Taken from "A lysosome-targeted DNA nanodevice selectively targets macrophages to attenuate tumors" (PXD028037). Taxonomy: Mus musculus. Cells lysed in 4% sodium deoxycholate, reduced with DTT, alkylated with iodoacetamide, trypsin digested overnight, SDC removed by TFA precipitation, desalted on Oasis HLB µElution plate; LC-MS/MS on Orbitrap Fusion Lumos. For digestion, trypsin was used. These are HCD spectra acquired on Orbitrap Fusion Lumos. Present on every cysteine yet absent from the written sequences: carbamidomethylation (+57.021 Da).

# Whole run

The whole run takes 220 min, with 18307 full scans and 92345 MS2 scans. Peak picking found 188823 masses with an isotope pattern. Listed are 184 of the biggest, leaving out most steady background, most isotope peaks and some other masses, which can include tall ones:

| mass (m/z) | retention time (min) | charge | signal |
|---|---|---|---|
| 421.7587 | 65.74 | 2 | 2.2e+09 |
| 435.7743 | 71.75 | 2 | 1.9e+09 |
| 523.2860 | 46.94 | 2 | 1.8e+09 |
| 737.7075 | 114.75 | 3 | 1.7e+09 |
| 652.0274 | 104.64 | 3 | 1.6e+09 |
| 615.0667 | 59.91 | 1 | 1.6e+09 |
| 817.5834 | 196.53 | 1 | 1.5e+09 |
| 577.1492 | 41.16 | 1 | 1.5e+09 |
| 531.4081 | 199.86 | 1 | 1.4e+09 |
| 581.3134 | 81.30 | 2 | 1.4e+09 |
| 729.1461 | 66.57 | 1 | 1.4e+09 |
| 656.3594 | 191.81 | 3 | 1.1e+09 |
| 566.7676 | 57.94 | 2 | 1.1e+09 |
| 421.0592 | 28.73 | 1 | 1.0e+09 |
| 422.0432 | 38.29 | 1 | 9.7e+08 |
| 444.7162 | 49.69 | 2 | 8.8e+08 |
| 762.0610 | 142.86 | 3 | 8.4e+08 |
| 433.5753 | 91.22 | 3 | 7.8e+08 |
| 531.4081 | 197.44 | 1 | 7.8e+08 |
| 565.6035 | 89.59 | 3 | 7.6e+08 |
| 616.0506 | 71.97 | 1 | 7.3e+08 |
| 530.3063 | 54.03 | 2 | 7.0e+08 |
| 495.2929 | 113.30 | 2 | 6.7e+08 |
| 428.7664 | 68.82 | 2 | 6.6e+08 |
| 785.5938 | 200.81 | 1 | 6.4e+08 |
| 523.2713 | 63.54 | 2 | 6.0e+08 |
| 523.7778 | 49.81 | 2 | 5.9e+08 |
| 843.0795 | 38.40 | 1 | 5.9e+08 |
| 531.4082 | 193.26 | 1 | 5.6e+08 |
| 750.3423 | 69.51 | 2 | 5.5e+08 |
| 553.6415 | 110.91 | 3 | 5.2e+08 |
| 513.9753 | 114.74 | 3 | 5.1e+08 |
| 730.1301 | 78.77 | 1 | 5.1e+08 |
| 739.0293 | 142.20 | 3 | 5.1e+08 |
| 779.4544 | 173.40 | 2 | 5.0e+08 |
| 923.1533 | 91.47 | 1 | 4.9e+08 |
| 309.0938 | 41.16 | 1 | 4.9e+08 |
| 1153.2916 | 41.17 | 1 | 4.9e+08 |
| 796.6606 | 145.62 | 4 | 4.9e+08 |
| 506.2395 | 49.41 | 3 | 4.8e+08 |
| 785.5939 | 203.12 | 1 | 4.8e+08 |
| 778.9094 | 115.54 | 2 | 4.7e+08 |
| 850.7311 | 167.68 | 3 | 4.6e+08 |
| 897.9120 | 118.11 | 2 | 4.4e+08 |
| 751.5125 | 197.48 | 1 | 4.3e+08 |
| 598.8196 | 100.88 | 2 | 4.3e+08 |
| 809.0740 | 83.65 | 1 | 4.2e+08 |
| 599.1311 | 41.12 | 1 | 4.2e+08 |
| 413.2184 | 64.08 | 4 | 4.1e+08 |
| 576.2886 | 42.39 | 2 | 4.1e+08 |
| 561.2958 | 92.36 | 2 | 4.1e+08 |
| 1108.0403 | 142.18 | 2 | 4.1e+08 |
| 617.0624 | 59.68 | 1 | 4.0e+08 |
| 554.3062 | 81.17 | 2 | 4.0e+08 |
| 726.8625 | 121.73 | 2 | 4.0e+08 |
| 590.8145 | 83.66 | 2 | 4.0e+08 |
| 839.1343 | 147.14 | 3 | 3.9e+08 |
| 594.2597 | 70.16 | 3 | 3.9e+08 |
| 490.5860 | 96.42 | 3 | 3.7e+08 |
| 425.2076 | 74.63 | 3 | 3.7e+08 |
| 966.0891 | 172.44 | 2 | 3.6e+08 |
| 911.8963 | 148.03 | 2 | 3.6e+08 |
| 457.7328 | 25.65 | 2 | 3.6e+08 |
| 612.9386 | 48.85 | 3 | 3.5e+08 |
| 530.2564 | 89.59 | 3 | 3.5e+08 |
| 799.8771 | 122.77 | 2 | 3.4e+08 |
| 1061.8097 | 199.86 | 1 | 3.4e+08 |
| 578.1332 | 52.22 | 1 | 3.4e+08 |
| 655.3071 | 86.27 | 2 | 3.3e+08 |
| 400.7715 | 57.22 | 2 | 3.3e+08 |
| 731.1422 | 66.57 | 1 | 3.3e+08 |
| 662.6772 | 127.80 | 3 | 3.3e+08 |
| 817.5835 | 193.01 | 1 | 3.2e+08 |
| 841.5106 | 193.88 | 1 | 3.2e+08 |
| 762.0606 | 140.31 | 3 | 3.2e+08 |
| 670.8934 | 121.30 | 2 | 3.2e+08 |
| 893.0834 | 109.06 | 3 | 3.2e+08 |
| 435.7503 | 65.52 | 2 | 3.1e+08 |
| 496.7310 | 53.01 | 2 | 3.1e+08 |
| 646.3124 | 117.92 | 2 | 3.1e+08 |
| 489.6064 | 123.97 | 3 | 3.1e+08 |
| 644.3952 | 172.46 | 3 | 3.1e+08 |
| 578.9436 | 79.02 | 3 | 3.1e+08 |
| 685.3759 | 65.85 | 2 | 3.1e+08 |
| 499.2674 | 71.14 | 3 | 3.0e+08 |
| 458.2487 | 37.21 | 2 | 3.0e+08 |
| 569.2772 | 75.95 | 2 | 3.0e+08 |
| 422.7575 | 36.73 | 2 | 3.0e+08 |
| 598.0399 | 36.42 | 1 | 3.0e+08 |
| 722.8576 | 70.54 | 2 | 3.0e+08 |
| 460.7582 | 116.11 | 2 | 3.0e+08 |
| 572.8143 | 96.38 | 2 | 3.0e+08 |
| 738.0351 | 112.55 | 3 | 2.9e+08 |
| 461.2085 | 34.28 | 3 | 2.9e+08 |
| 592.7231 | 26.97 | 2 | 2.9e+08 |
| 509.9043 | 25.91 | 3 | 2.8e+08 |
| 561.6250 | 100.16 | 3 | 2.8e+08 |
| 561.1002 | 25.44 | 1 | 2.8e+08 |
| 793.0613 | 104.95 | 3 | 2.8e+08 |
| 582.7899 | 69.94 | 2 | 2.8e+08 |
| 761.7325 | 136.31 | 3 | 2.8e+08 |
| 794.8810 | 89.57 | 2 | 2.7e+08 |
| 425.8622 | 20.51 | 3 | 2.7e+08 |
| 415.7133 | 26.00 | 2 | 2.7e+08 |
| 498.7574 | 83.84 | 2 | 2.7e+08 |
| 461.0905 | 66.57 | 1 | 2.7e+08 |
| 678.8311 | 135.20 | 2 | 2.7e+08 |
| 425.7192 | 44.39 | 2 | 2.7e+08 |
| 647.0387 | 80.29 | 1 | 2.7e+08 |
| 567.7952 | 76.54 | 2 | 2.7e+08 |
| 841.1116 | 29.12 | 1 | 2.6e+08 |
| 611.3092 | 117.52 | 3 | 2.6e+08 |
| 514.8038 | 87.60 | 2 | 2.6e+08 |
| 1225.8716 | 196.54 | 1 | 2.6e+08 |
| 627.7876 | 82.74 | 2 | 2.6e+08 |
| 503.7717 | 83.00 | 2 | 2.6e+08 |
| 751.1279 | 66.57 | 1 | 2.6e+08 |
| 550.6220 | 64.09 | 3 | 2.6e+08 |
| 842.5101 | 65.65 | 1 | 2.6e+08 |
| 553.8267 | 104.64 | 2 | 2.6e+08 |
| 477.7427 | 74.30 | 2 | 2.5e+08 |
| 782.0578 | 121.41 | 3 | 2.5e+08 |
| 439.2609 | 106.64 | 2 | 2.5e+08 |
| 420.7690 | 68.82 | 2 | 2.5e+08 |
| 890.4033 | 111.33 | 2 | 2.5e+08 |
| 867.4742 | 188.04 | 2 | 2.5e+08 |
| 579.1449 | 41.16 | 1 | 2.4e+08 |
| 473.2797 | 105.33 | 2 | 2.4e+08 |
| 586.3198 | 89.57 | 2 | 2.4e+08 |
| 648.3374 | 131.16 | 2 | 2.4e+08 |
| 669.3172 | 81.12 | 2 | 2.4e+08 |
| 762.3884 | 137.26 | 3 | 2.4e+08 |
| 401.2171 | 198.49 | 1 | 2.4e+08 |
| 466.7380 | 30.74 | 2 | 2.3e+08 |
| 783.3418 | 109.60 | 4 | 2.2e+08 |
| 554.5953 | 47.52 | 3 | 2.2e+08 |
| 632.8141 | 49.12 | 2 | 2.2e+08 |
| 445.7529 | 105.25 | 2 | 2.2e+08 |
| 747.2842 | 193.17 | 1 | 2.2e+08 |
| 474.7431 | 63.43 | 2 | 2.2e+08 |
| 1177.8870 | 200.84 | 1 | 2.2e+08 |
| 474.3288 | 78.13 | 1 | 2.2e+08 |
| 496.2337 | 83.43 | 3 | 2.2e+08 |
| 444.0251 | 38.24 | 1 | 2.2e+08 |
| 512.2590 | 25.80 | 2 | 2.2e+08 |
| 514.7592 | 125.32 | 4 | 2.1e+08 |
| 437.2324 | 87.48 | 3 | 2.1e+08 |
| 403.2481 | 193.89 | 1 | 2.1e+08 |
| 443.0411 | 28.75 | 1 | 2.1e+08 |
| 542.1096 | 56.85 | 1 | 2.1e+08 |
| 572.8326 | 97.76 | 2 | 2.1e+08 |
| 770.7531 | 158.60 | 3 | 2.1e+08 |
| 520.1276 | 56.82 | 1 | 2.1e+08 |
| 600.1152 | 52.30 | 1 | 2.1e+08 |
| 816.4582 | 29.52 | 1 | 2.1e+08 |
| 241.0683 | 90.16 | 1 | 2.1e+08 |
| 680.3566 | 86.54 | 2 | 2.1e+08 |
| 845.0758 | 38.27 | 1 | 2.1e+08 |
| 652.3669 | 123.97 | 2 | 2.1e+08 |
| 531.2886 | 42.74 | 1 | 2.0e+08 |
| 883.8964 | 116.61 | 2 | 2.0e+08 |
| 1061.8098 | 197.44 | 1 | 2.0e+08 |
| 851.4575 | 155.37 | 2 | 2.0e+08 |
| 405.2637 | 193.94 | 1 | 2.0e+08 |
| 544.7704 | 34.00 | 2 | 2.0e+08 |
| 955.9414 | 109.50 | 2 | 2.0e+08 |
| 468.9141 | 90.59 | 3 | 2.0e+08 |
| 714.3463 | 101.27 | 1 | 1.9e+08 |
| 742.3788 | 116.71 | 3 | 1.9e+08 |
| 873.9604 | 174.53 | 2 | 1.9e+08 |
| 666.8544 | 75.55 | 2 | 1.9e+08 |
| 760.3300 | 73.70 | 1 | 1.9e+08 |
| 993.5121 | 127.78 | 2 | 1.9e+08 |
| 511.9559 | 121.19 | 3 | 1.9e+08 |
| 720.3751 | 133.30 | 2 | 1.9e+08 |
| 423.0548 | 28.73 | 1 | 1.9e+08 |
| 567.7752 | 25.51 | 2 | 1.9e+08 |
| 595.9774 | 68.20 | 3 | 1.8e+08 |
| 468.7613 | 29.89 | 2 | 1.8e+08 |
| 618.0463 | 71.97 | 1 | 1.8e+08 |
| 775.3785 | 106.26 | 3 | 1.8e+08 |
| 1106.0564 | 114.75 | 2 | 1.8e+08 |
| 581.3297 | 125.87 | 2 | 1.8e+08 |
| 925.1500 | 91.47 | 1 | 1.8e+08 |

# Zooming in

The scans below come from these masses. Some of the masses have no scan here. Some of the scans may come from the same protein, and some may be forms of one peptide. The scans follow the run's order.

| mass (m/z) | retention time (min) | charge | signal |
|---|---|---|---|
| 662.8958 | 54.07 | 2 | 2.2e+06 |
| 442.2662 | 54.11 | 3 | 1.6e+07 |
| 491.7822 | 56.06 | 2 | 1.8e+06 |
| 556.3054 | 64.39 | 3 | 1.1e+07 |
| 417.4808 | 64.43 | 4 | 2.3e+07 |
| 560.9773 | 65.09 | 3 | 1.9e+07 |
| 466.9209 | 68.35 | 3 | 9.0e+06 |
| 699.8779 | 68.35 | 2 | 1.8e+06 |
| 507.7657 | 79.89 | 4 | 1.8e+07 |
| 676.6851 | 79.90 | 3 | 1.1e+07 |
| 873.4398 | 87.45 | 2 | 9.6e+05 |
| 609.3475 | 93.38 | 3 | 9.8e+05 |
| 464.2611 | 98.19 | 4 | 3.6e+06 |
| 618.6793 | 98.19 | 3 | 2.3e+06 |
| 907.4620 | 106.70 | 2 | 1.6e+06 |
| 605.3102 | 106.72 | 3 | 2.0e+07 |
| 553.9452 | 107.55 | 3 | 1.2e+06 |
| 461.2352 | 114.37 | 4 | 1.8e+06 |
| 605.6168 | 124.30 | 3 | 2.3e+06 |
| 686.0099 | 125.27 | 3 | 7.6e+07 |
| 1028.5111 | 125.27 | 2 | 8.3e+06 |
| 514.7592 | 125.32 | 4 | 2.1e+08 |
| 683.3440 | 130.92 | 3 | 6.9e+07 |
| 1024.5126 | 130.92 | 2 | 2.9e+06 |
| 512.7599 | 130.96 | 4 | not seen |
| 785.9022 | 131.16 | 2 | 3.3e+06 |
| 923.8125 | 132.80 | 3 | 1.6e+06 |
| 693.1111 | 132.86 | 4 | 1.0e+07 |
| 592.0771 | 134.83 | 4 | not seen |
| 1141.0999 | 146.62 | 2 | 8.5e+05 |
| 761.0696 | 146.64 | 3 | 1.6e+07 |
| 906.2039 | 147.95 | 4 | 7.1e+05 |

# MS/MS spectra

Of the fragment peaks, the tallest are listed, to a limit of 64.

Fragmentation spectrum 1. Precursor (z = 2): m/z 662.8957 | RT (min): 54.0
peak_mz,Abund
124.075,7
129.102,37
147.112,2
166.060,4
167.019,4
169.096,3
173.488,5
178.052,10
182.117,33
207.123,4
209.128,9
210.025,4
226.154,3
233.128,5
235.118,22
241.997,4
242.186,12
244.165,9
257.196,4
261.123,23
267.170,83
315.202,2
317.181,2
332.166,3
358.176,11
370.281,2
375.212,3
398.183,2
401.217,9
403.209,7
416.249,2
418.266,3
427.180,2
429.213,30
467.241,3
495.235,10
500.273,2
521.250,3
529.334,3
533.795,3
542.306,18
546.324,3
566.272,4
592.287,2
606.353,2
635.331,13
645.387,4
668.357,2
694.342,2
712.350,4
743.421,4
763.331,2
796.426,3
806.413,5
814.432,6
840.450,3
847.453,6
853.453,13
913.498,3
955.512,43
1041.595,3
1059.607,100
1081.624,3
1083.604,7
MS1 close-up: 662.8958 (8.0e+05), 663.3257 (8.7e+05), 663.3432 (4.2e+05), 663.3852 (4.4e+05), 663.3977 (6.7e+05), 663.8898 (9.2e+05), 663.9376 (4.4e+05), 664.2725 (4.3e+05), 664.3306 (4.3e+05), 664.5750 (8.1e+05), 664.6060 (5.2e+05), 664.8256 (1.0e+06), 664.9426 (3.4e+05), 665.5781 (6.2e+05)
Ranked matches: {"LKKPDVDITAPK": 0.99}
From: AHNAK nucleoprotein (Ahnak, E9Q616)
Fragment assignments:
129.102,y1-H2O
147.112,y1
226.154,y2-H2O
242.186,b2
244.165,y2
315.202,y3
370.281,b3
416.249,y4
529.334,y5
533.795,y10-NH3++
542.306,y10++
606.353,y11++
743.421,y7
840.450,y8-H2O
955.512,y9
1081.624,b10
1083.604,y10

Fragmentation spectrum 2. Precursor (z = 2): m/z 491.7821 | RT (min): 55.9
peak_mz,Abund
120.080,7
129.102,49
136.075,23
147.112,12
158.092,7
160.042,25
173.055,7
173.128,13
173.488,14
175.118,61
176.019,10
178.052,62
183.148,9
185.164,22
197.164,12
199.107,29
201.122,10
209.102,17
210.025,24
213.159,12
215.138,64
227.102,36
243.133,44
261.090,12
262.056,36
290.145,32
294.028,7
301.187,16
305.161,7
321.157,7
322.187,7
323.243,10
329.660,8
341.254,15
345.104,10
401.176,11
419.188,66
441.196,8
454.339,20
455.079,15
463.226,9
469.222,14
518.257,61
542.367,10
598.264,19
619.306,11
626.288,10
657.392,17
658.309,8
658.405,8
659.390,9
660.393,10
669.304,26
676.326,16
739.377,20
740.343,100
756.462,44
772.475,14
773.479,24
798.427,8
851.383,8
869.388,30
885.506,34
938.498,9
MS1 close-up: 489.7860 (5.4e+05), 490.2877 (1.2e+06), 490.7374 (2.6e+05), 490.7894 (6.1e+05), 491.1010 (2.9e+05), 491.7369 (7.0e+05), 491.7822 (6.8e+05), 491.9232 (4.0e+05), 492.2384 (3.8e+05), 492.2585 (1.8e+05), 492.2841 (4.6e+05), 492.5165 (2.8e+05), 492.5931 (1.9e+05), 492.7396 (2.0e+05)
Ranked matches: {"PEVDIKGPK": 0.90}
From: AHNAK nucleoprotein (Ahnak, E9Q616)
Fragment assignments:
129.102,y1-H2O
147.112,y1
199.107,a2
227.102,b2
301.187,y3
441.196,b4
542.367,y5
657.392,y6
756.462,y7
885.506,y8

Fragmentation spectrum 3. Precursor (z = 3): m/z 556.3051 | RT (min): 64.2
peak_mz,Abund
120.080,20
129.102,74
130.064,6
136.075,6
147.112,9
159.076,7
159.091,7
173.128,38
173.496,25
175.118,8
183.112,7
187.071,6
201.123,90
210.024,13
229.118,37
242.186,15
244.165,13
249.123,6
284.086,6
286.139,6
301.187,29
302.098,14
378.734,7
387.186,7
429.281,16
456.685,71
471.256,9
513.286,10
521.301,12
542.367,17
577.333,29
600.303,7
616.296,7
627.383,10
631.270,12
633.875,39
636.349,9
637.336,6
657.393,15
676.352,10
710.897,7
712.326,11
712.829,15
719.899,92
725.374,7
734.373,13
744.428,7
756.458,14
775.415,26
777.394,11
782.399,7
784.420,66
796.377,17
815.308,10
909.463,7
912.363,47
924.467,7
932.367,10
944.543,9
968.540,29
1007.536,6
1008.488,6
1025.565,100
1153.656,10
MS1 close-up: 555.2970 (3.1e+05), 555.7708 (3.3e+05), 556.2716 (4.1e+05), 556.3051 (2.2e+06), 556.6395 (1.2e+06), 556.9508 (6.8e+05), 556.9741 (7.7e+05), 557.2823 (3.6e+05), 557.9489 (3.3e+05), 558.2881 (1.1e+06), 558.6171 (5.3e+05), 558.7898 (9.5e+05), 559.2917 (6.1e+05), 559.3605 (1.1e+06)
Ranked matches: {"VEGDLKGPDVDIKGPK": 0.99}
From: AHNAK nucleoprotein (Ahnak, E9Q616)
Fragment assignments:
129.102,y1-H2O
147.112,y1
159.076,internal EG-CO
187.071,internal EG
201.123,a2
229.118,b2
242.186,internal LK
244.165,y2
284.086,internal EGD-H2O
286.139,b3
301.187,y3
302.098,internal EGD
378.734,y7++
429.281,y4
513.286,y10++
542.367,y5
577.333,y11++
633.875,y12++
657.393,y6
710.897,y14-H2O++
719.899,y14++
756.458,y7
775.415,y15-H2O++
784.420,y15++
968.540,y9
1025.565,y10
1153.656,y11

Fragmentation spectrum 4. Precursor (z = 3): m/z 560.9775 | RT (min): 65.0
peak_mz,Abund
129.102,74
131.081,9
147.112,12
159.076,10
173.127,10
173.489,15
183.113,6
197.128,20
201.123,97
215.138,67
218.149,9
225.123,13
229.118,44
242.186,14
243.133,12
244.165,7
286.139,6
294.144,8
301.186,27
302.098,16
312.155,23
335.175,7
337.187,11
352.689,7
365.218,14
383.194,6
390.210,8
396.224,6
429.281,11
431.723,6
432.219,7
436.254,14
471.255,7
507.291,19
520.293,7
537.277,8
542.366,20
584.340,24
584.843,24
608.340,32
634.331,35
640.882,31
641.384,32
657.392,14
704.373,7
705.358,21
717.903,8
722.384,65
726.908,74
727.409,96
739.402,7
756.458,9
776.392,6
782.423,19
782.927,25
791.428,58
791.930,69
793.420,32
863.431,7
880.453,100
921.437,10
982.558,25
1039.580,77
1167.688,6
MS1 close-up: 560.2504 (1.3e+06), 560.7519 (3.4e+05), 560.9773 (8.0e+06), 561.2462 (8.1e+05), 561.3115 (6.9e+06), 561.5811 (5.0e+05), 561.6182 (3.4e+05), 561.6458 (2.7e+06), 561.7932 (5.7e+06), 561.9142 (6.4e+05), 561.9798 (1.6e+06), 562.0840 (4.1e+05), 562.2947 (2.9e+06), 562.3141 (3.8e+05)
Ranked matches: {"VEGDIKGPEVDIKGPK": 0.45, "VEGDLKGPEVDIKGPK": 0.45}
From: AHNAK nucleoprotein (Ahnak, E9Q616)
Fragment assignments, taking the likeliest candidate:
129.102,y1-H2O
147.112,y1
201.123,a2
229.118,b2
244.165,y2
286.139,b3
301.186,y3
302.098,internal EGD
383.194,internal GPEV
429.281,y4
520.293,y10++
542.366,y5
584.340,y11++
584.843,y11++ isotope
640.882,y12++
641.384,y12++ isotope
657.392,y6
717.903,y14-H2O++
726.908,y14++
727.409,y14++ isotope
756.458,y7
782.423,y15-H2O++
782.927,y15-H2O++ isotope
791.428,y15++
791.930,y15++ isotope
982.558,y9
1039.580,y10
Likely interfering peptide: ELSANTAAFAK [z=2] - y2 218.149, b2 243.133, y3 365.218, y4 436.254, y5 507.291, y6 608.340, y7 722.384, y8 793.420, y9 880.453

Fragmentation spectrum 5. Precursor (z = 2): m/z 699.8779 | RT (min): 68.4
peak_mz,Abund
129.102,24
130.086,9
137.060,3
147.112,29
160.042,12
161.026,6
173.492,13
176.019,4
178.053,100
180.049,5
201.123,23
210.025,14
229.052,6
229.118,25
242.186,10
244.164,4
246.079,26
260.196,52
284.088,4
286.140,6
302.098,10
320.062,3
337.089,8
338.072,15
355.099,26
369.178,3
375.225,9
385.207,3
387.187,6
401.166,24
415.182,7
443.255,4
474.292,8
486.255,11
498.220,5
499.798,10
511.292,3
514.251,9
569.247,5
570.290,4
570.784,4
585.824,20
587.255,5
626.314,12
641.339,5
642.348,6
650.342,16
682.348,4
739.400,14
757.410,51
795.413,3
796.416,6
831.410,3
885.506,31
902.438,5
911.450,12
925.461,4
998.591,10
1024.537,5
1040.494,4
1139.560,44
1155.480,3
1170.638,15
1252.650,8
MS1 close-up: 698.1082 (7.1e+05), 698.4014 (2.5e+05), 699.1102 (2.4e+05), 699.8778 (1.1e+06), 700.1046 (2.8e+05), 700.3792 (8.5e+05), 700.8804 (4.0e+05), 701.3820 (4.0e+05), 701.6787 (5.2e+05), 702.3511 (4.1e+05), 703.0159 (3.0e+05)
Ranked matches: {"VEGDIKGPEVDIK": 0.50, "VEGDLKGPEVDIK": 0.50}
From: AHNAK nucleoprotein (Ahnak, E9Q616)
Fragment assignments, taking the likeliest candidate:
129.102,y1-H2O
130.086,y1-NH3
147.112,y1
201.123,a2
229.118,b2
242.186,y2-H2O
260.196,y2
284.088,internal EGD-H2O
286.140,b3
302.098,internal EGD
375.225,y3
401.166,b4
415.182,internal EGDI
443.255,y8++
474.292,y4
486.255,a5
499.798,y9++
514.251,b5
570.290,b11++
585.824,y11++
641.339,y12-H2O++
642.348,b6
650.342,y12++
682.348,b7-NH3
739.400,y7-H2O
757.410,y7
796.416,b8
885.506,y8
925.461,b9
998.591,y9
1024.537,b10
1139.560,b11
1170.638,y11
1252.650,b12

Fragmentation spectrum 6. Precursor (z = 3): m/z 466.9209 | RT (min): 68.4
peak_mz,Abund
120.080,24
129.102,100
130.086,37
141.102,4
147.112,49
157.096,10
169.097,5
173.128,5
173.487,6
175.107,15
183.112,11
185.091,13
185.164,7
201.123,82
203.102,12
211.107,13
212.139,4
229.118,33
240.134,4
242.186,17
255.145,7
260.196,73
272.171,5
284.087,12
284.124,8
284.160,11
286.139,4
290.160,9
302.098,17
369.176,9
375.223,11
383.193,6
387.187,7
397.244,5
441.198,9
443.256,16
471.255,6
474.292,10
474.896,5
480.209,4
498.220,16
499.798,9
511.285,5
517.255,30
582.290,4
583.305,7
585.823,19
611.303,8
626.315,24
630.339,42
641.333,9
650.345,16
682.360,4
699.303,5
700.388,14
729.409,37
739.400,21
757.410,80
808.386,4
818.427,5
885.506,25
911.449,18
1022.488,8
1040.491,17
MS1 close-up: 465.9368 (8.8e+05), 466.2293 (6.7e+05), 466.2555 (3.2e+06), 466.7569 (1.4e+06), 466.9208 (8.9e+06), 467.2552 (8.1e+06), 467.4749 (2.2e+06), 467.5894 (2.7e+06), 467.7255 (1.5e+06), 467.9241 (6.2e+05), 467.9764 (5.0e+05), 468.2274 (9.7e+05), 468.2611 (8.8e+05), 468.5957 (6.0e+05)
Ranked matches: {"VEGDIKGPEVDIK": 0.45, "VEGDLKGPEVDIK": 0.45, "VEGDLKGPDIDIK": 0.10}
From: AHNAK nucleoprotein (Ahnak, E9Q616)
Fragment assignments, taking the likeliest candidate:
129.102,y1-H2O
130.086,y1-NH3
147.112,y1
201.123,a2
211.107,b2-H2O
229.118,b2
242.186,y2-H2O
260.196,y2
284.087,internal EGD-H2O
284.124,internal GPE
286.139,b3
302.098,internal EGD
375.223,y3
383.193,internal GPEV
441.198,internal PEVD
443.256,y8++
474.292,y4
499.798,y9++
585.823,y11++
641.333,y12-H2O++
650.345,y12++
700.388,y6
739.400,y7-H2O
757.410,y7
885.506,y8

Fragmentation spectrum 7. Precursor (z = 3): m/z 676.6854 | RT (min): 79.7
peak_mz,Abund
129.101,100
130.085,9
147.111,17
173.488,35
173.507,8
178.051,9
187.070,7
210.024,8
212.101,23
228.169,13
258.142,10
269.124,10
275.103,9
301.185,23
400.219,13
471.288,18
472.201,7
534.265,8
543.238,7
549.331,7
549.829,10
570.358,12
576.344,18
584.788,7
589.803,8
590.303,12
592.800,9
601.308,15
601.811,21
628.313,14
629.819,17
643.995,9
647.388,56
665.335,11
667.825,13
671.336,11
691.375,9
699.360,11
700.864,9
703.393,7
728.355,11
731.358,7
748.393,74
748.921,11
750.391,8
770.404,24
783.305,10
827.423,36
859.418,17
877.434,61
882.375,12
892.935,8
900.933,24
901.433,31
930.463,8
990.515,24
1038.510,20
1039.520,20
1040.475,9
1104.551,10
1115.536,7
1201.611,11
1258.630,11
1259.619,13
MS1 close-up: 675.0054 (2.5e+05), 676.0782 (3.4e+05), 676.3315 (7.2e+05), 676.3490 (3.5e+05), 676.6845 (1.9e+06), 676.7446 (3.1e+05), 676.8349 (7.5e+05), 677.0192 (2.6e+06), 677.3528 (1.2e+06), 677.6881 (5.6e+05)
Ranked matches: {"VKGDLDAAGPNLEGDFKGPK": 0.99}
From: AHNAK nucleoprotein (Ahnak, E9Q616)
Fragment assignments:
129.101,y1-H2O
130.085,y1-NH3
147.111,y1
187.070,internal DA
212.101,internal PN
228.169,b2
269.124,internal GPN
301.185,y3
400.219,b4
576.344,y5
592.800,y11-NH3++
601.308,y11++
601.811,y11++ isotope
629.819,y12++
665.335,y13++
691.375,y6
699.360,b7
731.358,y7-NH3
748.393,y7
770.404,b8
827.423,b9
859.418,y8-H2O
877.434,y8
892.935,b18++
900.933,y18++
901.433,y18++ isotope
990.515,y9
1038.510,b11
1039.520,b11 isotope
1104.551,y10
1201.611,y11
1258.630,y12

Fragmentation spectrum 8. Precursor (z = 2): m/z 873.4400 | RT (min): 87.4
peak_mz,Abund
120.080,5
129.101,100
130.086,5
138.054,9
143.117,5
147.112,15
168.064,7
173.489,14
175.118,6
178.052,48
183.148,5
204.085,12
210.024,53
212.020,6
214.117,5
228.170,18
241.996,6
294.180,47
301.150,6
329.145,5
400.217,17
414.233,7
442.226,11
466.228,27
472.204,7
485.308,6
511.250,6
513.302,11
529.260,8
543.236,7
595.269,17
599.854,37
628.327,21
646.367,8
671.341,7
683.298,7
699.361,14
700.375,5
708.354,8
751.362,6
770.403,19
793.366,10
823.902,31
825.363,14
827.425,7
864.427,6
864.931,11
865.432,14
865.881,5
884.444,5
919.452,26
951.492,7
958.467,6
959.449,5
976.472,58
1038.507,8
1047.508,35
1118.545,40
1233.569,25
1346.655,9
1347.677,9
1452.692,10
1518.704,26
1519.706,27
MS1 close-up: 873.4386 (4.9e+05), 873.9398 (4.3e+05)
Compared with scan 7, this peptide measures about 282.17 Da lighter. Shared peaks include that scan's b2, b4, b7, b8, b9 and y1. Shifted by that mass: that scan's y5 to 294.180 (y2 here), y7 to 466.228 (y4 here), y8 to 595.269 (y5 here), y9 to 708.354 (y6 here), y11 to 919.452 (y8 here).
Ranked matches: {"VKGDLDAAGPNLEGDFK": 0.99}
From: AHNAK nucleoprotein (Ahnak, E9Q616)
Fragment assignments:
120.080,imm. F
129.101,y1-H2O
130.086,y1-NH3
147.112,y1
228.170,b2
294.180,y2
301.150,internal KGD
400.217,b4
414.233,internal KGDL
466.228,y4
485.308,a5
511.250,b11-NH3++
513.302,b5
595.269,y5
628.327,b6
699.361,b7
708.354,y6
770.403,b8
823.902,y16++
827.425,b9
864.427,parent-H2O++
864.931,parent-NH3++
865.432,parent-NH3++ isotope
919.452,y8
958.467,y9-H2O
959.449,y9-NH3
976.472,y9
1047.508,y10
1118.545,y11
1233.569,y12
1346.655,y13
1452.692,b15
1518.704,y15
1519.706,y15 isotope

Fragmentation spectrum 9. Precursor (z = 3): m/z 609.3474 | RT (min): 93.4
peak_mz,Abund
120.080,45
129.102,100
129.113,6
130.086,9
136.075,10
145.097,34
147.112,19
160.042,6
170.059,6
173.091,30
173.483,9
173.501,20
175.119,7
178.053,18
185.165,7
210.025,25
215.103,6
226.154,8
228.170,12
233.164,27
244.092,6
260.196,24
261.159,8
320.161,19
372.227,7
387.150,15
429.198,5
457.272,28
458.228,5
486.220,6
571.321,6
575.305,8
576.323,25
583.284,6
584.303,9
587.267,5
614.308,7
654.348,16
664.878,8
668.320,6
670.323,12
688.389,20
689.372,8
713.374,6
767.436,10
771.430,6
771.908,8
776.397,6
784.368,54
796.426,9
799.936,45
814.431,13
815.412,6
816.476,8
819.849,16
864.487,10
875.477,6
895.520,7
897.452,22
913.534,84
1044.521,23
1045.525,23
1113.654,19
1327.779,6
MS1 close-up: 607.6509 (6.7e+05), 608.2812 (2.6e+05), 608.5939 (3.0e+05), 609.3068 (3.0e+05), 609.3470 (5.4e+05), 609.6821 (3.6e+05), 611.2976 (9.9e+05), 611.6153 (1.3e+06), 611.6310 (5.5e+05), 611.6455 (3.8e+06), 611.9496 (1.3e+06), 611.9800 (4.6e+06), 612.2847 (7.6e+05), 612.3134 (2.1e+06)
Ranked matches: {"VKGDVDVTVPKLEGELK": 0.99}
From: AHNAK nucleoprotein (Ahnak, E9Q616)
Fragment assignments:
129.102,y1-H2O
130.086,y1-NH3
147.112,y1
228.170,b2
260.196,y2
387.150,internal GDVD
429.198,internal DVDV
457.272,y8++
575.305,y5
576.323,y16+++
614.308,b6
654.348,internal PKLEGE
688.389,y6
713.374,b7
771.430,y14++
796.426,b8-H2O
799.936,y15++
814.431,b8
816.476,y7
895.520,y8-H2O
913.534,y8
1113.654,y10
Likely interfering peptide: TAFINSCYIK [z=2] - b2 173.091, b3 320.161, y5 670.323, y6 784.368, y7 897.452, y8 1044.521

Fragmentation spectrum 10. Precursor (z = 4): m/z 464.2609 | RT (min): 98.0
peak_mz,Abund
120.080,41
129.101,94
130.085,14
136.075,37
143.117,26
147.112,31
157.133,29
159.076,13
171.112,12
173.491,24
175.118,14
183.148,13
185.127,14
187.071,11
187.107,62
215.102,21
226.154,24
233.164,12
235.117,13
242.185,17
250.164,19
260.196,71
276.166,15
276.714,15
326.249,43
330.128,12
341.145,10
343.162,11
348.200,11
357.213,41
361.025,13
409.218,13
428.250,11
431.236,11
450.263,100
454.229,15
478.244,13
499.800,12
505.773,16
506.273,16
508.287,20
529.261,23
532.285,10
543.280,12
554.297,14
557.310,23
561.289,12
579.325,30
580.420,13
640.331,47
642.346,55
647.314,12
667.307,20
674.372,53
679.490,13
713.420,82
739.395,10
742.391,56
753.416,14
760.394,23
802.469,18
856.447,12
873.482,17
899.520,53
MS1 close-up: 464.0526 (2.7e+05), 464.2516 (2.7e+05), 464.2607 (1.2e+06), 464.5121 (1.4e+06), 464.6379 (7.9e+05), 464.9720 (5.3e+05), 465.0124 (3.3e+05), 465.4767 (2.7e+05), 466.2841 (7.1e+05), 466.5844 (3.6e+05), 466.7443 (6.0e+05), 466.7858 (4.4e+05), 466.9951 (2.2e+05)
Ranked matches: {"IKGEVDVDVPKLEGDLK": 0.99}
From: AHNAK nucleoprotein (Ahnak, E9Q616)
Fragment assignments:
129.101,y1-H2O
130.085,y1-NH3
147.112,y1
242.185,b2
260.196,y2
330.128,internal DVD
357.213,y3-H2O
428.250,b4
450.263,y8++
499.800,y9++
532.285,b15+++
543.280,y5-H2O
557.310,y10++
561.289,y5
640.331,internal PKLEGD
642.346,b6
674.372,y6
802.469,y7
856.447,b8
899.520,y8

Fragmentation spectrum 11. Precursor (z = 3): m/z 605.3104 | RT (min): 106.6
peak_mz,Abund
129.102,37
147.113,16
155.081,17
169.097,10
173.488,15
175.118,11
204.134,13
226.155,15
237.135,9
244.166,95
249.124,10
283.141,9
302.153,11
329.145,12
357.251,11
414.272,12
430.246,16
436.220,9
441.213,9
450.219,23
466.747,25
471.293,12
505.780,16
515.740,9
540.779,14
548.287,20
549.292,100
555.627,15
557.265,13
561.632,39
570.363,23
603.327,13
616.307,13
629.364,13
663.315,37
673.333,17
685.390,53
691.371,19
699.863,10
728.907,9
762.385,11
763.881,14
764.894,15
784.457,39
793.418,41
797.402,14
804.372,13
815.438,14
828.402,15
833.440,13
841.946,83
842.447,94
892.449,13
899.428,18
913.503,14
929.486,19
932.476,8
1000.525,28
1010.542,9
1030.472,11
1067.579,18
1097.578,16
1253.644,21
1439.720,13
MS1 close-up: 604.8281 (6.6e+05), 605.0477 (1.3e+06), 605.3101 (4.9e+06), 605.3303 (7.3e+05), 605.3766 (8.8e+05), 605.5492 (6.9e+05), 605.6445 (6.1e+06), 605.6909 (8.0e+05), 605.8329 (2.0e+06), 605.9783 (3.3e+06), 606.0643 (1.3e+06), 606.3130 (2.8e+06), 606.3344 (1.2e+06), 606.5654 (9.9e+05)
Ranked matches: {"MPGFKGEGPEVDVNLPK": 0.99}
From: AHNAK nucleoprotein (Ahnak, E9Q616)
Fragment assignments:
129.102,y1-H2O
147.113,y1
155.081,internal PG
226.155,y2-H2O
244.166,y2
302.153,internal PGF
329.145,internal DVN
357.251,y3
430.246,internal PGFK
471.293,y4
505.780,y9++
515.740,b10++
561.632,y16+++
570.363,y5
616.307,internal PGFKGE
663.315,b13-H2O++
685.390,y6
691.371,y13++
784.457,y7
793.418,y15++
804.372,b8
833.440,y16-NH3++
841.946,y16++
842.447,y16++ isotope
913.503,y8
1030.472,b10
1067.579,y10
1253.644,y12

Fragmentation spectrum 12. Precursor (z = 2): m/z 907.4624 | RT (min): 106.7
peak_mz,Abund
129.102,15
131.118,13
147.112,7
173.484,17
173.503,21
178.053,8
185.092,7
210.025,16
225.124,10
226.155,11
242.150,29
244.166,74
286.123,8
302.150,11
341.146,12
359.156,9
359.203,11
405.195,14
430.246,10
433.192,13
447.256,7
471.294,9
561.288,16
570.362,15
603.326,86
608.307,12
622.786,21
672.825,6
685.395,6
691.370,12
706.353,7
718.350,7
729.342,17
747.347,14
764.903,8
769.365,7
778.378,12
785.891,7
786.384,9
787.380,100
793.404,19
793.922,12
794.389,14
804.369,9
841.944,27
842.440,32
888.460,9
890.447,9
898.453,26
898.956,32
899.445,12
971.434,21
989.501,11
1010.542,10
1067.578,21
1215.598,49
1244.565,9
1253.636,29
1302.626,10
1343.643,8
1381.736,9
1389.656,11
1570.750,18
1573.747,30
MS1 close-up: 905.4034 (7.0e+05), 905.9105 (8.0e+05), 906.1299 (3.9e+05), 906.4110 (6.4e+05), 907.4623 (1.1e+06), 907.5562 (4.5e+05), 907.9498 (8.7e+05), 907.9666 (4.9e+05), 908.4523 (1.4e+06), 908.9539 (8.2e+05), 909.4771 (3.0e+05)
Same neutral mass as scan 11, in a different charge state and at about the same time. Shared peaks include scan 11's y4, y5, y6, y10, y12, y13++, y15++ and y16++.
Ranked matches: {"MPGFKGEGPEVDVNLPK": 0.99}
From: AHNAK nucleoprotein (Ahnak, E9Q616)
Fragment assignments:
129.102,y1-H2O
147.112,y1
226.155,y2-H2O
244.166,y2
286.123,b3
302.150,internal PGF
341.146,internal GEGP
405.195,a4
430.246,internal PGFK
433.192,b4
471.294,y4
561.288,b5
570.362,y5
622.786,b12++
685.395,y6
691.370,y13++
729.342,b14++
747.347,b7
764.903,y14++
785.891,b15++
793.404,y15++
804.369,b8
841.944,y16++
842.440,y16++ isotope
898.453,parent-H2O++
898.956,parent-NH3++
1010.542,y9
1067.578,y10
1244.565,b12
1253.636,y12
1343.643,b13
1381.736,y13
1570.750,b15

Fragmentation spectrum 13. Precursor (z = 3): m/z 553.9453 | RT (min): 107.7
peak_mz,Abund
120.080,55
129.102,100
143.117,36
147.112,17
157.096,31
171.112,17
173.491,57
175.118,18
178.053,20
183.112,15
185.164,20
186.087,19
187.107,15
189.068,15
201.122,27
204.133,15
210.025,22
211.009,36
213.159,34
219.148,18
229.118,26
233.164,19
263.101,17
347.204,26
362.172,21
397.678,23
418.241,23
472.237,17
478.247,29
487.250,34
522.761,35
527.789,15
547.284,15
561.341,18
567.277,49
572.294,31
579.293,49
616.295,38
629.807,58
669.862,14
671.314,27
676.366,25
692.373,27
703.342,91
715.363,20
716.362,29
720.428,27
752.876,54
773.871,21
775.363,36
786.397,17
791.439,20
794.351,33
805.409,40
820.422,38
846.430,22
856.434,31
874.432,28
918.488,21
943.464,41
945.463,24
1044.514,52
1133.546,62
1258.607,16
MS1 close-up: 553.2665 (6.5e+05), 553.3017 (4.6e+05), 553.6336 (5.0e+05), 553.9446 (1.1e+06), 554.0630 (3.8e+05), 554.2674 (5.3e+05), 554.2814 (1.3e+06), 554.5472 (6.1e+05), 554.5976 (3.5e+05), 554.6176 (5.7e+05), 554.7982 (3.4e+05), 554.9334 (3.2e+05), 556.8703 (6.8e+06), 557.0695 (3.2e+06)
Ranked matches: {"LDANIPEVAVEGPEGK and a sodium ion in place of a proton (+21.982 Da), position not fixed by the fragments": 0.90}
From: AHNAK nucleoprotein (Ahnak, E9Q616)
Fragment assignments:
129.102,y1-H2O
147.112,y1
187.107,y2-NH3
201.122,a2
204.133,y2
229.118,b2
487.250,y5
567.277,y11++
616.295,y6
715.363,y7
716.362,y14++
773.871,y15++
775.363,b7
786.397,y8
846.430,a8
874.432,b8
945.463,b9
1133.546,y11

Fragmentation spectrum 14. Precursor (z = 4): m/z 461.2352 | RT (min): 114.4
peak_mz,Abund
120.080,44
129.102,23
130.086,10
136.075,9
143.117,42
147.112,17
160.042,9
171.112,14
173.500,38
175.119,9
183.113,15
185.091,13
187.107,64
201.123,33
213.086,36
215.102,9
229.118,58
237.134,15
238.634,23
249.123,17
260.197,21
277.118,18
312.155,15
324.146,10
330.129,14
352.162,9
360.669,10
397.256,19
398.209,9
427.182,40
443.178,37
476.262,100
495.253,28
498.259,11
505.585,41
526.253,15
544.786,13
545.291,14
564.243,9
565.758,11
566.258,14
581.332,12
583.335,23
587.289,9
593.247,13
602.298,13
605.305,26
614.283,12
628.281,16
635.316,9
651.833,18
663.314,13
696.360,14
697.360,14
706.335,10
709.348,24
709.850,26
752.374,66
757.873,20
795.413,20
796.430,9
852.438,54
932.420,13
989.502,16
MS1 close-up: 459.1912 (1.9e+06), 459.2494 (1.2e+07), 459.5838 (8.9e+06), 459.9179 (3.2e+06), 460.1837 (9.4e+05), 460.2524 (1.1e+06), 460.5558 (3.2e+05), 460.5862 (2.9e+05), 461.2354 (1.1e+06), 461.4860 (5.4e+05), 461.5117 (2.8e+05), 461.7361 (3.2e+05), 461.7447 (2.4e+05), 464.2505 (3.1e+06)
Ranked matches: {"IDVPDVDVHGPDWHLK": 0.99}
From: AHNAK nucleoprotein (Ahnak, E9Q616)
Fragment assignments:
129.102,y1-H2O
130.086,y1-NH3
147.112,y1
201.123,a2
229.118,b2
260.197,y2
312.155,internal DVP
330.129,internal DVD
352.162,internal DVH
397.256,y3
398.209,y6++
427.182,internal DVPD
495.253,y8++
505.585,y13+++
526.253,internal PDVDV
544.786,y9++
545.291,y9++ isotope
583.335,y4
602.298,y10++
651.833,y11++
663.314,internal PDVDVH
709.348,y12++
709.850,y12++ isotope
757.873,y13++
795.413,y6
852.438,y7
989.502,y8

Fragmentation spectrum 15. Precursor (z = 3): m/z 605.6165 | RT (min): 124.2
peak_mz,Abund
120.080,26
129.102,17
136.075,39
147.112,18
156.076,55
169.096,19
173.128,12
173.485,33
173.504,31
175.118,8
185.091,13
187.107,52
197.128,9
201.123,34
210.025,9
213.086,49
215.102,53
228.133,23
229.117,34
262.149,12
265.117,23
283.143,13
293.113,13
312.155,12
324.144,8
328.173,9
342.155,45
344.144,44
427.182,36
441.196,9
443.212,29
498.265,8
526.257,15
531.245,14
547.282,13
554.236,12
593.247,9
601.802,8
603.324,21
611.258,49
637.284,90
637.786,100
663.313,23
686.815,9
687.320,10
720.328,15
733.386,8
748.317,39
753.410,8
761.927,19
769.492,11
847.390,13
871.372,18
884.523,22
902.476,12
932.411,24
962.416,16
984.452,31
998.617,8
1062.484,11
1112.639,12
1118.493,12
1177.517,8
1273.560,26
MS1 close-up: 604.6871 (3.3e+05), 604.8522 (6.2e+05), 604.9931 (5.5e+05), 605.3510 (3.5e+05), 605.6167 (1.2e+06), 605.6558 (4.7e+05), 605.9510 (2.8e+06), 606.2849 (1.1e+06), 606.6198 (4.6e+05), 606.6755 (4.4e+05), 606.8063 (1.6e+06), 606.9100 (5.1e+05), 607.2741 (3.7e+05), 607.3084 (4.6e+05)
Ranked matches: {"VDIDVPDVDVHGPDWH": 0.99}
From: AHNAK nucleoprotein (Ahnak, E9Q616)
Fragment assignments:
156.076,y1
187.107,a2
215.102,b2
312.155,internal DVP
324.144,y2-H2O
342.155,y2
344.144,internal DID
427.182,internal DVPD
443.212,b4
531.245,y9++
554.236,y4
593.247,y5-H2O
611.258,y5
637.284,y11++
637.786,y11++ isotope
663.313,internal PDVDVH
686.815,y12++
687.320,y12++ isotope
748.317,y6
847.390,y7
962.416,y8
1273.560,y11

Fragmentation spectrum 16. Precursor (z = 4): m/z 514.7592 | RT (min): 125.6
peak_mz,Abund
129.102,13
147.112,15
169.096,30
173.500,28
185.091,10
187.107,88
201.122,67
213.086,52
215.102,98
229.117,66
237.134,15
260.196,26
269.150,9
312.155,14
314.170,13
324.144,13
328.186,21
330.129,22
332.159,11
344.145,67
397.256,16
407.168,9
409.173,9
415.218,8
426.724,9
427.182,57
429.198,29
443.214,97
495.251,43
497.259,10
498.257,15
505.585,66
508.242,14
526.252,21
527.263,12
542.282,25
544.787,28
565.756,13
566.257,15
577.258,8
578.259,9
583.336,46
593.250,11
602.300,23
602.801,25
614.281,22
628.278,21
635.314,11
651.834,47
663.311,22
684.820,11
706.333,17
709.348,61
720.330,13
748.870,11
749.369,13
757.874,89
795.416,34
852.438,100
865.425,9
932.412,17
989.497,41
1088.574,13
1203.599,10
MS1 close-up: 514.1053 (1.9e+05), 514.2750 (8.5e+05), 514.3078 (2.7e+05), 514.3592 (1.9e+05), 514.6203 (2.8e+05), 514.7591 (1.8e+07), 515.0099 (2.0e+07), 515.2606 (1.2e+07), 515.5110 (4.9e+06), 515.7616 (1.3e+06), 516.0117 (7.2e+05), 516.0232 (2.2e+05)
Compared with scan 14, the neutral mass is about 214.10 Da heavier. Recurring here: scan 14's y8, y8++, y9++, y10++, y11++, y12++, y13++ and y13+++. Shifted by that mass: that scan's b2 to 443.214 (b4 here).
Ranked matches: {"VDIDVPDVDVHGPDWHLK": 0.99}
From: AHNAK nucleoprotein (Ahnak, E9Q616)
Fragment assignments:
129.102,y1-H2O
147.112,y1
185.091,internal PD-CO
187.107,a2
201.122,internal DI-CO
213.086,internal PD
215.102,b2
229.117,internal DI
237.134,internal VH
260.196,y2
312.155,internal DVP
314.170,internal VDV
324.144,internal WH
328.186,b3
330.129,internal DVD
344.145,internal DID
397.256,y3
407.168,internal HGPD
415.218,a4
426.724,y7++
427.182,internal DVPD
429.198,internal DVDV
443.214,b4
495.251,y8++
505.585,y13+++
526.252,internal PDVDV
542.282,b5
544.787,y9++
583.336,y4
602.300,y10++
602.801,b11++
651.834,y11++
663.311,internal PDVDVH
709.348,y12++
748.870,y13-H2O++
749.369,y13-H2O++ isotope
757.874,y13++
795.416,y6
852.438,y7
989.497,y8
1088.574,y9
1203.599,y10

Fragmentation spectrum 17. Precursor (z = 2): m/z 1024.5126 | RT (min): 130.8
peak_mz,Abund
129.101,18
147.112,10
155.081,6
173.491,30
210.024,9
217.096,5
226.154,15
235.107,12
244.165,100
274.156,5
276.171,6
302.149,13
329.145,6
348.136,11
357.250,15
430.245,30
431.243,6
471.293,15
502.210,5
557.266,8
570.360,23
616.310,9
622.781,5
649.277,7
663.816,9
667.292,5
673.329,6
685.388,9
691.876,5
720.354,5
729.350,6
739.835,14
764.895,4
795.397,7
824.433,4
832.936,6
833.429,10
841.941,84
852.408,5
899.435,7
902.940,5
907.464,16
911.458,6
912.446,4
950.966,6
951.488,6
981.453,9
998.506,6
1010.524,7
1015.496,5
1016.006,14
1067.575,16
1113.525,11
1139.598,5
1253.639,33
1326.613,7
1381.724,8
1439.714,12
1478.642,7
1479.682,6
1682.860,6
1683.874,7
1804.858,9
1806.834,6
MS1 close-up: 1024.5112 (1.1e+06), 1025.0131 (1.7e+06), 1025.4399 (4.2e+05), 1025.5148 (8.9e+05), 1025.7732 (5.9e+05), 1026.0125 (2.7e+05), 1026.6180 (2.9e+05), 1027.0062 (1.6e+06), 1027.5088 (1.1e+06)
Compared with scan 12, the neutral mass is about 234.10 Da heavier. Shared peaks include that scan's y4, y5, y6, y10, y12, y13, y14++ and y16++. Shifted by that mass, divided by the ion's charge: scan 12's b4 to 667.292 (b6 here), b5 to 795.397 (b7 here), b7 to 981.453 (b9 here), b12++ to 739.835 (b14++ here), b15 to 1804.858 (b17 here).
Ranked matches: {"FSMPGFKGEGPEVDVNLPK": 0.99}
From: AHNAK nucleoprotein (Ahnak, E9Q616)
Fragment assignments:
129.101,y1-H2O
147.112,y1
155.081,internal PG
217.096,b2-H2O
226.154,y2-H2O
235.107,b2
244.165,y2
276.171,internal FK
302.149,internal PGF
329.145,internal DVN
348.136,b3-H2O
357.250,y3
430.245,internal PGFK
471.293,y4
502.210,b5-H2O
570.360,y5
616.310,internal PGFKGE
649.277,b6-H2O
667.292,b6
685.388,y6
739.835,b14++
764.895,y14++
795.397,b7
832.936,y16-H2O++
833.429,y16-NH3++
841.941,y16++
852.408,b8
902.940,b17++
907.464,y17++
950.966,y18++
981.453,b9
1015.496,parent-H2O++
1016.006,parent-NH3++
1067.575,y10
1253.639,y12
1381.724,y13
1682.860,y16
1683.874,y16 isotope
1804.858,b17

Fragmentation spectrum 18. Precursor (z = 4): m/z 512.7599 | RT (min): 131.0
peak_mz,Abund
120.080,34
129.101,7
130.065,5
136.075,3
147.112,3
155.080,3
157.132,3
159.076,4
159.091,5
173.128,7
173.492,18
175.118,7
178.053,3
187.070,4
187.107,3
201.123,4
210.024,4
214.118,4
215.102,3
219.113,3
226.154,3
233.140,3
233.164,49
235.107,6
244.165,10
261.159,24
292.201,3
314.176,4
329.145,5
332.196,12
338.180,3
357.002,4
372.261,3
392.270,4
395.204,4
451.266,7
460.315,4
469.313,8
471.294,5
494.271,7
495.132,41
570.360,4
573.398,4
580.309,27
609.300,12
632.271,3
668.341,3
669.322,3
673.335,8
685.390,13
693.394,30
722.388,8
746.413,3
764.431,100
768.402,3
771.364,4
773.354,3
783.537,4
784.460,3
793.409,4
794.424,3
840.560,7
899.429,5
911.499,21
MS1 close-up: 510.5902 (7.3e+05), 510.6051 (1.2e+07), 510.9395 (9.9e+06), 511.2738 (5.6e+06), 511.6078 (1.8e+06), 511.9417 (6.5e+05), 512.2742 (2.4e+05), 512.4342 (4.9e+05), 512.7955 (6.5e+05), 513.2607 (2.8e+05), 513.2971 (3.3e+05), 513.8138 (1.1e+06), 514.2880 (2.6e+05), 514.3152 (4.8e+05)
The same neutral mass as scan 17, at another charge and at about the same time. The peaks in common include that scan's b2, y1, y2, y4, y5 and y6.
Ranked matches: {"FSMPGFKGEGPEVDVNLPK": 0.90}
From: AHNAK nucleoprotein (Ahnak, E9Q616)
Fragment assignments:
120.080,imm. F
129.101,y1-H2O
147.112,y1
226.154,y2-H2O
235.107,b2
244.165,y2
471.294,y4
570.360,y5
685.390,y6
784.460,y7
793.409,y15++

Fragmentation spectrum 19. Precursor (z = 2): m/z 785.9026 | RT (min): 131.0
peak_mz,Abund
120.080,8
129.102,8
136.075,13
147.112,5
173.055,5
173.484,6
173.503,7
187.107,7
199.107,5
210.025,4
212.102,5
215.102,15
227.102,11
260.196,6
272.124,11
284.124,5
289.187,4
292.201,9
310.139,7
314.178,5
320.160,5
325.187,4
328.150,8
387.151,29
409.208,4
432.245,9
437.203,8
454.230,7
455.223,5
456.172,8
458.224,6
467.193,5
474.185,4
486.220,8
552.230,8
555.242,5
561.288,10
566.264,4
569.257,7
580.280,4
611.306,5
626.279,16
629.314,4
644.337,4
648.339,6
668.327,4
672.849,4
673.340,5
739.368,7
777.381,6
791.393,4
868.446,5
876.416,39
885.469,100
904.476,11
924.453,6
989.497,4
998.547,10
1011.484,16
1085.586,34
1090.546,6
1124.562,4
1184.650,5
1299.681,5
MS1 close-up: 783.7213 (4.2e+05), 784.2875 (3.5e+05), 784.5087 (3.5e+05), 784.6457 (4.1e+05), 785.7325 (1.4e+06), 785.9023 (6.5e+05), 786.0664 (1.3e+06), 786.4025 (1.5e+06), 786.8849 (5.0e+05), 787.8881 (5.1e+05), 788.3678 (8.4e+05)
Ranked matches: {"GDVDVSIPNIEGDLK": 0.99}
From: AHNAK nucleoprotein (Ahnak, E9Q616)
Fragment assignments:
129.102,y1-H2O
147.112,y1
173.055,b2
187.107,internal VS
212.102,internal PN
215.102,internal DV
260.196,y2
272.124,b3
325.187,internal IPN
387.151,b4
432.245,y4
454.230,internal PNIE
458.224,a5
486.220,b5
555.242,b6-H2O
561.288,y5
626.279,internal PNIEGD
668.327,b7-H2O
777.381,parent-NH3++
868.446,y8-NH3
885.469,y8
998.547,y9
1085.586,y10
1184.650,y11
1299.681,y12

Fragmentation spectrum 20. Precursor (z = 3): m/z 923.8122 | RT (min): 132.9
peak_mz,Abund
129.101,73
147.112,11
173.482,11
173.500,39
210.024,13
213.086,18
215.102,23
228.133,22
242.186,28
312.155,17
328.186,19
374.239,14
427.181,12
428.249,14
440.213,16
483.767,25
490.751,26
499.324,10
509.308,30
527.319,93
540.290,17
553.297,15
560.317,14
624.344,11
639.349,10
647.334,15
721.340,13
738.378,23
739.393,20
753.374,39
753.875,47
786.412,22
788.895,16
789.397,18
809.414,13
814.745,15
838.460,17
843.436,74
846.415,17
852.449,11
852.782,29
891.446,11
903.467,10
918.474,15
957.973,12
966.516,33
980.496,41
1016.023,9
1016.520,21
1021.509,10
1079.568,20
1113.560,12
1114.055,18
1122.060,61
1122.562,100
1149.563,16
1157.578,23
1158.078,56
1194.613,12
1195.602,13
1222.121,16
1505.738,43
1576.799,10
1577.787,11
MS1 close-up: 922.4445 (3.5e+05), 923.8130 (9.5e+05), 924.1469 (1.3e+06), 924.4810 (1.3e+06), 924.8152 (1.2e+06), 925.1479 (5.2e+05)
Ranked matches: {"VDIKAPDVQLNAPDVDVHGPEWNLK": 0.99}
From: AHNAK nucleoprotein (Ahnak, E9Q616)
Fragment assignments:
129.101,y1-H2O
147.112,y1
213.086,internal PD
215.102,b2
228.133,internal VQ
242.186,y2-H2O
312.155,internal PDV
328.186,b3
374.239,y3
427.181,internal PDVD
428.249,internal DIKA
440.213,internal PDVQ
483.767,b9++
490.751,y8++
499.324,a5
509.308,b5-H2O
527.319,b5
540.290,y9++
553.297,internal PDVQL
560.317,y4
624.344,b12-NH3++
647.334,y11++
739.393,b7
753.374,y13++
753.875,y13++ isotope
786.412,y6
788.895,y14++
789.397,y14++ isotope
838.460,b8
843.436,y7
852.449,y23+++
852.782,y23+++ isotope
957.973,y17-NH3++
966.516,b9
980.496,y8
1016.023,y18++
1016.520,y18++ isotope
1079.568,y9
1113.560,y20-NH3++
1114.055,y20-NH3++ isotope
1122.060,y20++
1122.562,y20++ isotope
1157.578,y21++
1158.078,y21++ isotope
1194.613,y10
1505.738,y13
1576.799,y14

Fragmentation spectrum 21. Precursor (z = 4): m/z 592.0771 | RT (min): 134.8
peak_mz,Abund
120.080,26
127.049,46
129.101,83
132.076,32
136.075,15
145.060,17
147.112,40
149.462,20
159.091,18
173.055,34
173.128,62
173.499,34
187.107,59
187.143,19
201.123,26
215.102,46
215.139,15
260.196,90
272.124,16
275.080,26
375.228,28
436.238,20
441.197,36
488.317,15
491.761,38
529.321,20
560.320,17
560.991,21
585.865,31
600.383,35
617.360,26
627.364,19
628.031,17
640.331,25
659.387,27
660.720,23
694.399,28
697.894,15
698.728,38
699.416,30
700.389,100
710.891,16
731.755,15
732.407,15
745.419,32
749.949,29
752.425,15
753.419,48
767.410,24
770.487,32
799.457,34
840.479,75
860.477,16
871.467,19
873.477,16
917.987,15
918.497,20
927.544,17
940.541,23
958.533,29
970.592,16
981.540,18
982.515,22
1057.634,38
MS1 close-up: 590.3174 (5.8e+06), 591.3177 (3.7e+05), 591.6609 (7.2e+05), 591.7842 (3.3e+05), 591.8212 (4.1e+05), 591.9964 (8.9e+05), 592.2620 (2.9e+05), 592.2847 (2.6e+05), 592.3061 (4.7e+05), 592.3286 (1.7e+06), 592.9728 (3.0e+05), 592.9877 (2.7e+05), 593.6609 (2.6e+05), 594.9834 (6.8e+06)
Ranked matches: {"GDVDVSLPKVEGEIKVPEVDIK": 0.90}
From: AHNAK nucleoprotein (Ahnak, E9Q616)
Fragment assignments:
129.101,y1-H2O
145.060,a2
147.112,y1
173.055,b2
260.196,y2
272.124,b3
375.228,y3
441.197,internal PEVD
627.364,y17+++
640.331,internal PKVEGE
698.728,y19+++
700.389,y6
731.755,y20+++
799.457,y7
840.479,y15++
873.477,b17-NH3++
927.544,y8
940.541,y17++

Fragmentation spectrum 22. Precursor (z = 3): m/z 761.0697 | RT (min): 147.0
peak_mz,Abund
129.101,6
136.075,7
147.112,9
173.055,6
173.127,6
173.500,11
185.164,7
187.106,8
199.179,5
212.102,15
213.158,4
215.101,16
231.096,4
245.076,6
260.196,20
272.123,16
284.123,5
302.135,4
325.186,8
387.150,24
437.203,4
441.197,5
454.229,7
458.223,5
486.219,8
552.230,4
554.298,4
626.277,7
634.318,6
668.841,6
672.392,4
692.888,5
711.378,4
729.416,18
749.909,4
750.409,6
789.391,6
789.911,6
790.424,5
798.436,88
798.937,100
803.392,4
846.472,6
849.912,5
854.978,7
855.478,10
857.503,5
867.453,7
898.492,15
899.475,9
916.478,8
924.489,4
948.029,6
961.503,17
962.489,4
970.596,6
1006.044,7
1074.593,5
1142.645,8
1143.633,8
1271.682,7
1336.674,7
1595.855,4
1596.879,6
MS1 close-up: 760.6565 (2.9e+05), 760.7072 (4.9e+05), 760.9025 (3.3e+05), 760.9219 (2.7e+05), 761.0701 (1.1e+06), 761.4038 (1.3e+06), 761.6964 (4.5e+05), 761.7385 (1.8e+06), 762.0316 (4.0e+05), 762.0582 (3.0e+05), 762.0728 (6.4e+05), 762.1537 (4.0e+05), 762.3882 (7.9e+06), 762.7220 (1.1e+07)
Relative to scan 19, the neutral mass is about 710.40 Da heavier. The peaks in common include that scan's b2, b3, b4, b5, y1 and y2. Shifted by that mass: that scan's y4 to 1142.645 (y11 here), y5 to 1271.682 (y12 here), y8 to 1595.855 (y15 here).
Ranked matches: {"GDVDVSIPNIEGDLKGPSLDIK": 0.99}
From: AHNAK nucleoprotein (Ahnak, E9Q616)
Fragment assignments:
129.101,y1-H2O
147.112,y1
173.055,b2
187.106,internal VS
212.102,internal PN
215.101,internal DV
260.196,y2
272.123,b3
284.123,internal DVS-H2O
302.135,internal DVS
325.186,internal IPN
387.150,b4
454.229,internal PNIE
458.223,a5
486.219,b5
626.277,internal PNIEGD
672.392,y6
692.888,y13++
729.416,y7
749.909,y14++
750.409,y14++ isotope
789.911,y15-NH3++
798.436,y15++
798.937,y15++ isotope
846.472,y16-NH3++
854.978,y16++
855.478,y16++ isotope
857.503,y8
898.492,y17++
948.029,y18++
970.596,y9
1142.645,y11
1271.682,y12
1595.855,y15

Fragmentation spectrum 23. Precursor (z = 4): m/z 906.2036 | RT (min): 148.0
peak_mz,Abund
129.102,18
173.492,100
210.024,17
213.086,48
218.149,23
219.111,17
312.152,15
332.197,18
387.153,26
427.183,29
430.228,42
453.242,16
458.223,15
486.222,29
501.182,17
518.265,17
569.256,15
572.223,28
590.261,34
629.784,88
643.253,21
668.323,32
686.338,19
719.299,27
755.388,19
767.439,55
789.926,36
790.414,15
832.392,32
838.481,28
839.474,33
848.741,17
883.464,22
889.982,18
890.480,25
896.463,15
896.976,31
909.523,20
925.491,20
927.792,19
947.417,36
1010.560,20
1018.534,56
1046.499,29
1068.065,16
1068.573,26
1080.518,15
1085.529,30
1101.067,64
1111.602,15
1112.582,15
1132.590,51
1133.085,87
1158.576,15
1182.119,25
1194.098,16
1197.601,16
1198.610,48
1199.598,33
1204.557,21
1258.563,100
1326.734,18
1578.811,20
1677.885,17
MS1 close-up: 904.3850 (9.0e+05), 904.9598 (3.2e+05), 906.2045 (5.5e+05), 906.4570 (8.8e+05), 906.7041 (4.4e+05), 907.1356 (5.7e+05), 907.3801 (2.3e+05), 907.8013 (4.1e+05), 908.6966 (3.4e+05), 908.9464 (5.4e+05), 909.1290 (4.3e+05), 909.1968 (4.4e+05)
Ranked matches: {"GDVDVTVPKLEGELKGPSVDVEVPDVDLECPDAK at M+1": 0.90}
From: AHNAK nucleoprotein (Ahnak, E9Q616)
Fragment assignments:
129.102,y1-H2O
218.149,y2
387.153,b4
427.183,internal PDVD
430.228,y4
458.223,a5
486.222,b5
569.256,b6-H2O
590.261,y5
629.784,y11++
668.323,b7-H2O
686.338,b7
719.299,y6
755.388,b22+++
832.392,y7
947.417,y8
1018.534,b20++
1046.499,y9
1068.065,b21++
1068.573,b21++ isotope
1132.590,b22++
1133.085,b22++ isotope
1182.119,b23++
1258.563,y11

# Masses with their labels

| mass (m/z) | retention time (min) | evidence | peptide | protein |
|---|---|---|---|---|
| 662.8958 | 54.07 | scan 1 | LKKPDVDITAPK | Ahnak |
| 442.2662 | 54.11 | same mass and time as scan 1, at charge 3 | LKKPDVDITAPK | Ahnak |
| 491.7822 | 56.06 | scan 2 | PEVDIKGPK | Ahnak |
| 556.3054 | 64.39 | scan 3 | VEGDLKGPDVDIKGPK | Ahnak |
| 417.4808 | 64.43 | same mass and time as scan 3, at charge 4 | VEGDLKGPDVDIKGPK | Ahnak |
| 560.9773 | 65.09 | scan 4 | VEGDIKGPEVDIKGPK (I or L uncertain) | Ahnak |
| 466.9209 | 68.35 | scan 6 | VEGDIKGPEVDIK (I or L uncertain) | Ahnak |
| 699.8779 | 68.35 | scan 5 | VEGDIKGPEVDIK (I or L uncertain) | Ahnak |
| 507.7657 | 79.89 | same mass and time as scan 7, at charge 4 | VKGDLDAAGPNLEGDFKGPK | Ahnak |
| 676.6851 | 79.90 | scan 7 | VKGDLDAAGPNLEGDFKGPK | Ahnak |
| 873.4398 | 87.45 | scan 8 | VKGDLDAAGPNLEGDFK | Ahnak |
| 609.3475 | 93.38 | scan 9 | VKGDVDVTVPKLEGELK | Ahnak |
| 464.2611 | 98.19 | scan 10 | IKGEVDVDVPKLEGDLK | Ahnak |
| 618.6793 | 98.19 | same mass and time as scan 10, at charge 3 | IKGEVDVDVPKLEGDLK | Ahnak |
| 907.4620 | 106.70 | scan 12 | MPGFKGEGPEVDVNLPK | Ahnak |
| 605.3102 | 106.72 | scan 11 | MPGFKGEGPEVDVNLPK | Ahnak |
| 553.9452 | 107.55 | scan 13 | LDANIPEVAVEGPEGK and a sodium ion in place of a proton (+21.982 Da), position not fixed by the fragments | Ahnak |
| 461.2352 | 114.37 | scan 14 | IDVPDVDVHGPDWHLK | Ahnak |
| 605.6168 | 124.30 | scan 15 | VDIDVPDVDVHGPDWH | Ahnak |
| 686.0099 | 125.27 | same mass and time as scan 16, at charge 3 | VDIDVPDVDVHGPDWHLK | Ahnak |
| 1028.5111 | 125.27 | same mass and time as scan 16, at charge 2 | VDIDVPDVDVHGPDWHLK | Ahnak |
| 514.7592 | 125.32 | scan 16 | VDIDVPDVDVHGPDWHLK | Ahnak |
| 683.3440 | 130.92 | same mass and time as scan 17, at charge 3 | FSMPGFKGEGPEVDVNLPK | Ahnak |
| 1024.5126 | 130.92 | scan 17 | FSMPGFKGEGPEVDVNLPK | Ahnak |
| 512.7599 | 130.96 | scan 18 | FSMPGFKGEGPEVDVNLPK | Ahnak |
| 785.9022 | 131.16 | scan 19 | GDVDVSIPNIEGDLK | Ahnak |
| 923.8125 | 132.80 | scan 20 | VDIKAPDVQLNAPDVDVHGPEWNLK | Ahnak |
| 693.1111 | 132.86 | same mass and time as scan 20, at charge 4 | VDIKAPDVQLNAPDVDVHGPEWNLK | Ahnak |
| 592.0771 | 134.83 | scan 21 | GDVDVSLPKVEGEIKVPEVDIK | Ahnak |
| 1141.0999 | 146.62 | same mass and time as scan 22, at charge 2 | GDVDVSIPNIEGDLKGPSLDIK | Ahnak |
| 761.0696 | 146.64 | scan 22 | GDVDVSIPNIEGDLKGPSLDIK | Ahnak |
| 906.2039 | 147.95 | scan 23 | GDVDVTVPKLEGELKGPSVDVEVPDVDLECPDAK at M+1 | Ahnak |

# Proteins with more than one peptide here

- Scans 1, 2, 3, 4, 5, 6, 7, 8, 9, 10, 11, 12, 13, 14, 15, 16, 17, 18, 19, 20, 21, 22 and 23: 20 peptides of AHNAK nucleoprotein (Ahnak, E9Q616). These scans cover residues 2115-2150, 2337-2352, 2384-2400, 2462-2477, 2581-2602, 2606-2623, 2716-2731, 2886-2904, 2963-2984, 3101-3112 and 3157-3201 of its 5656 residues.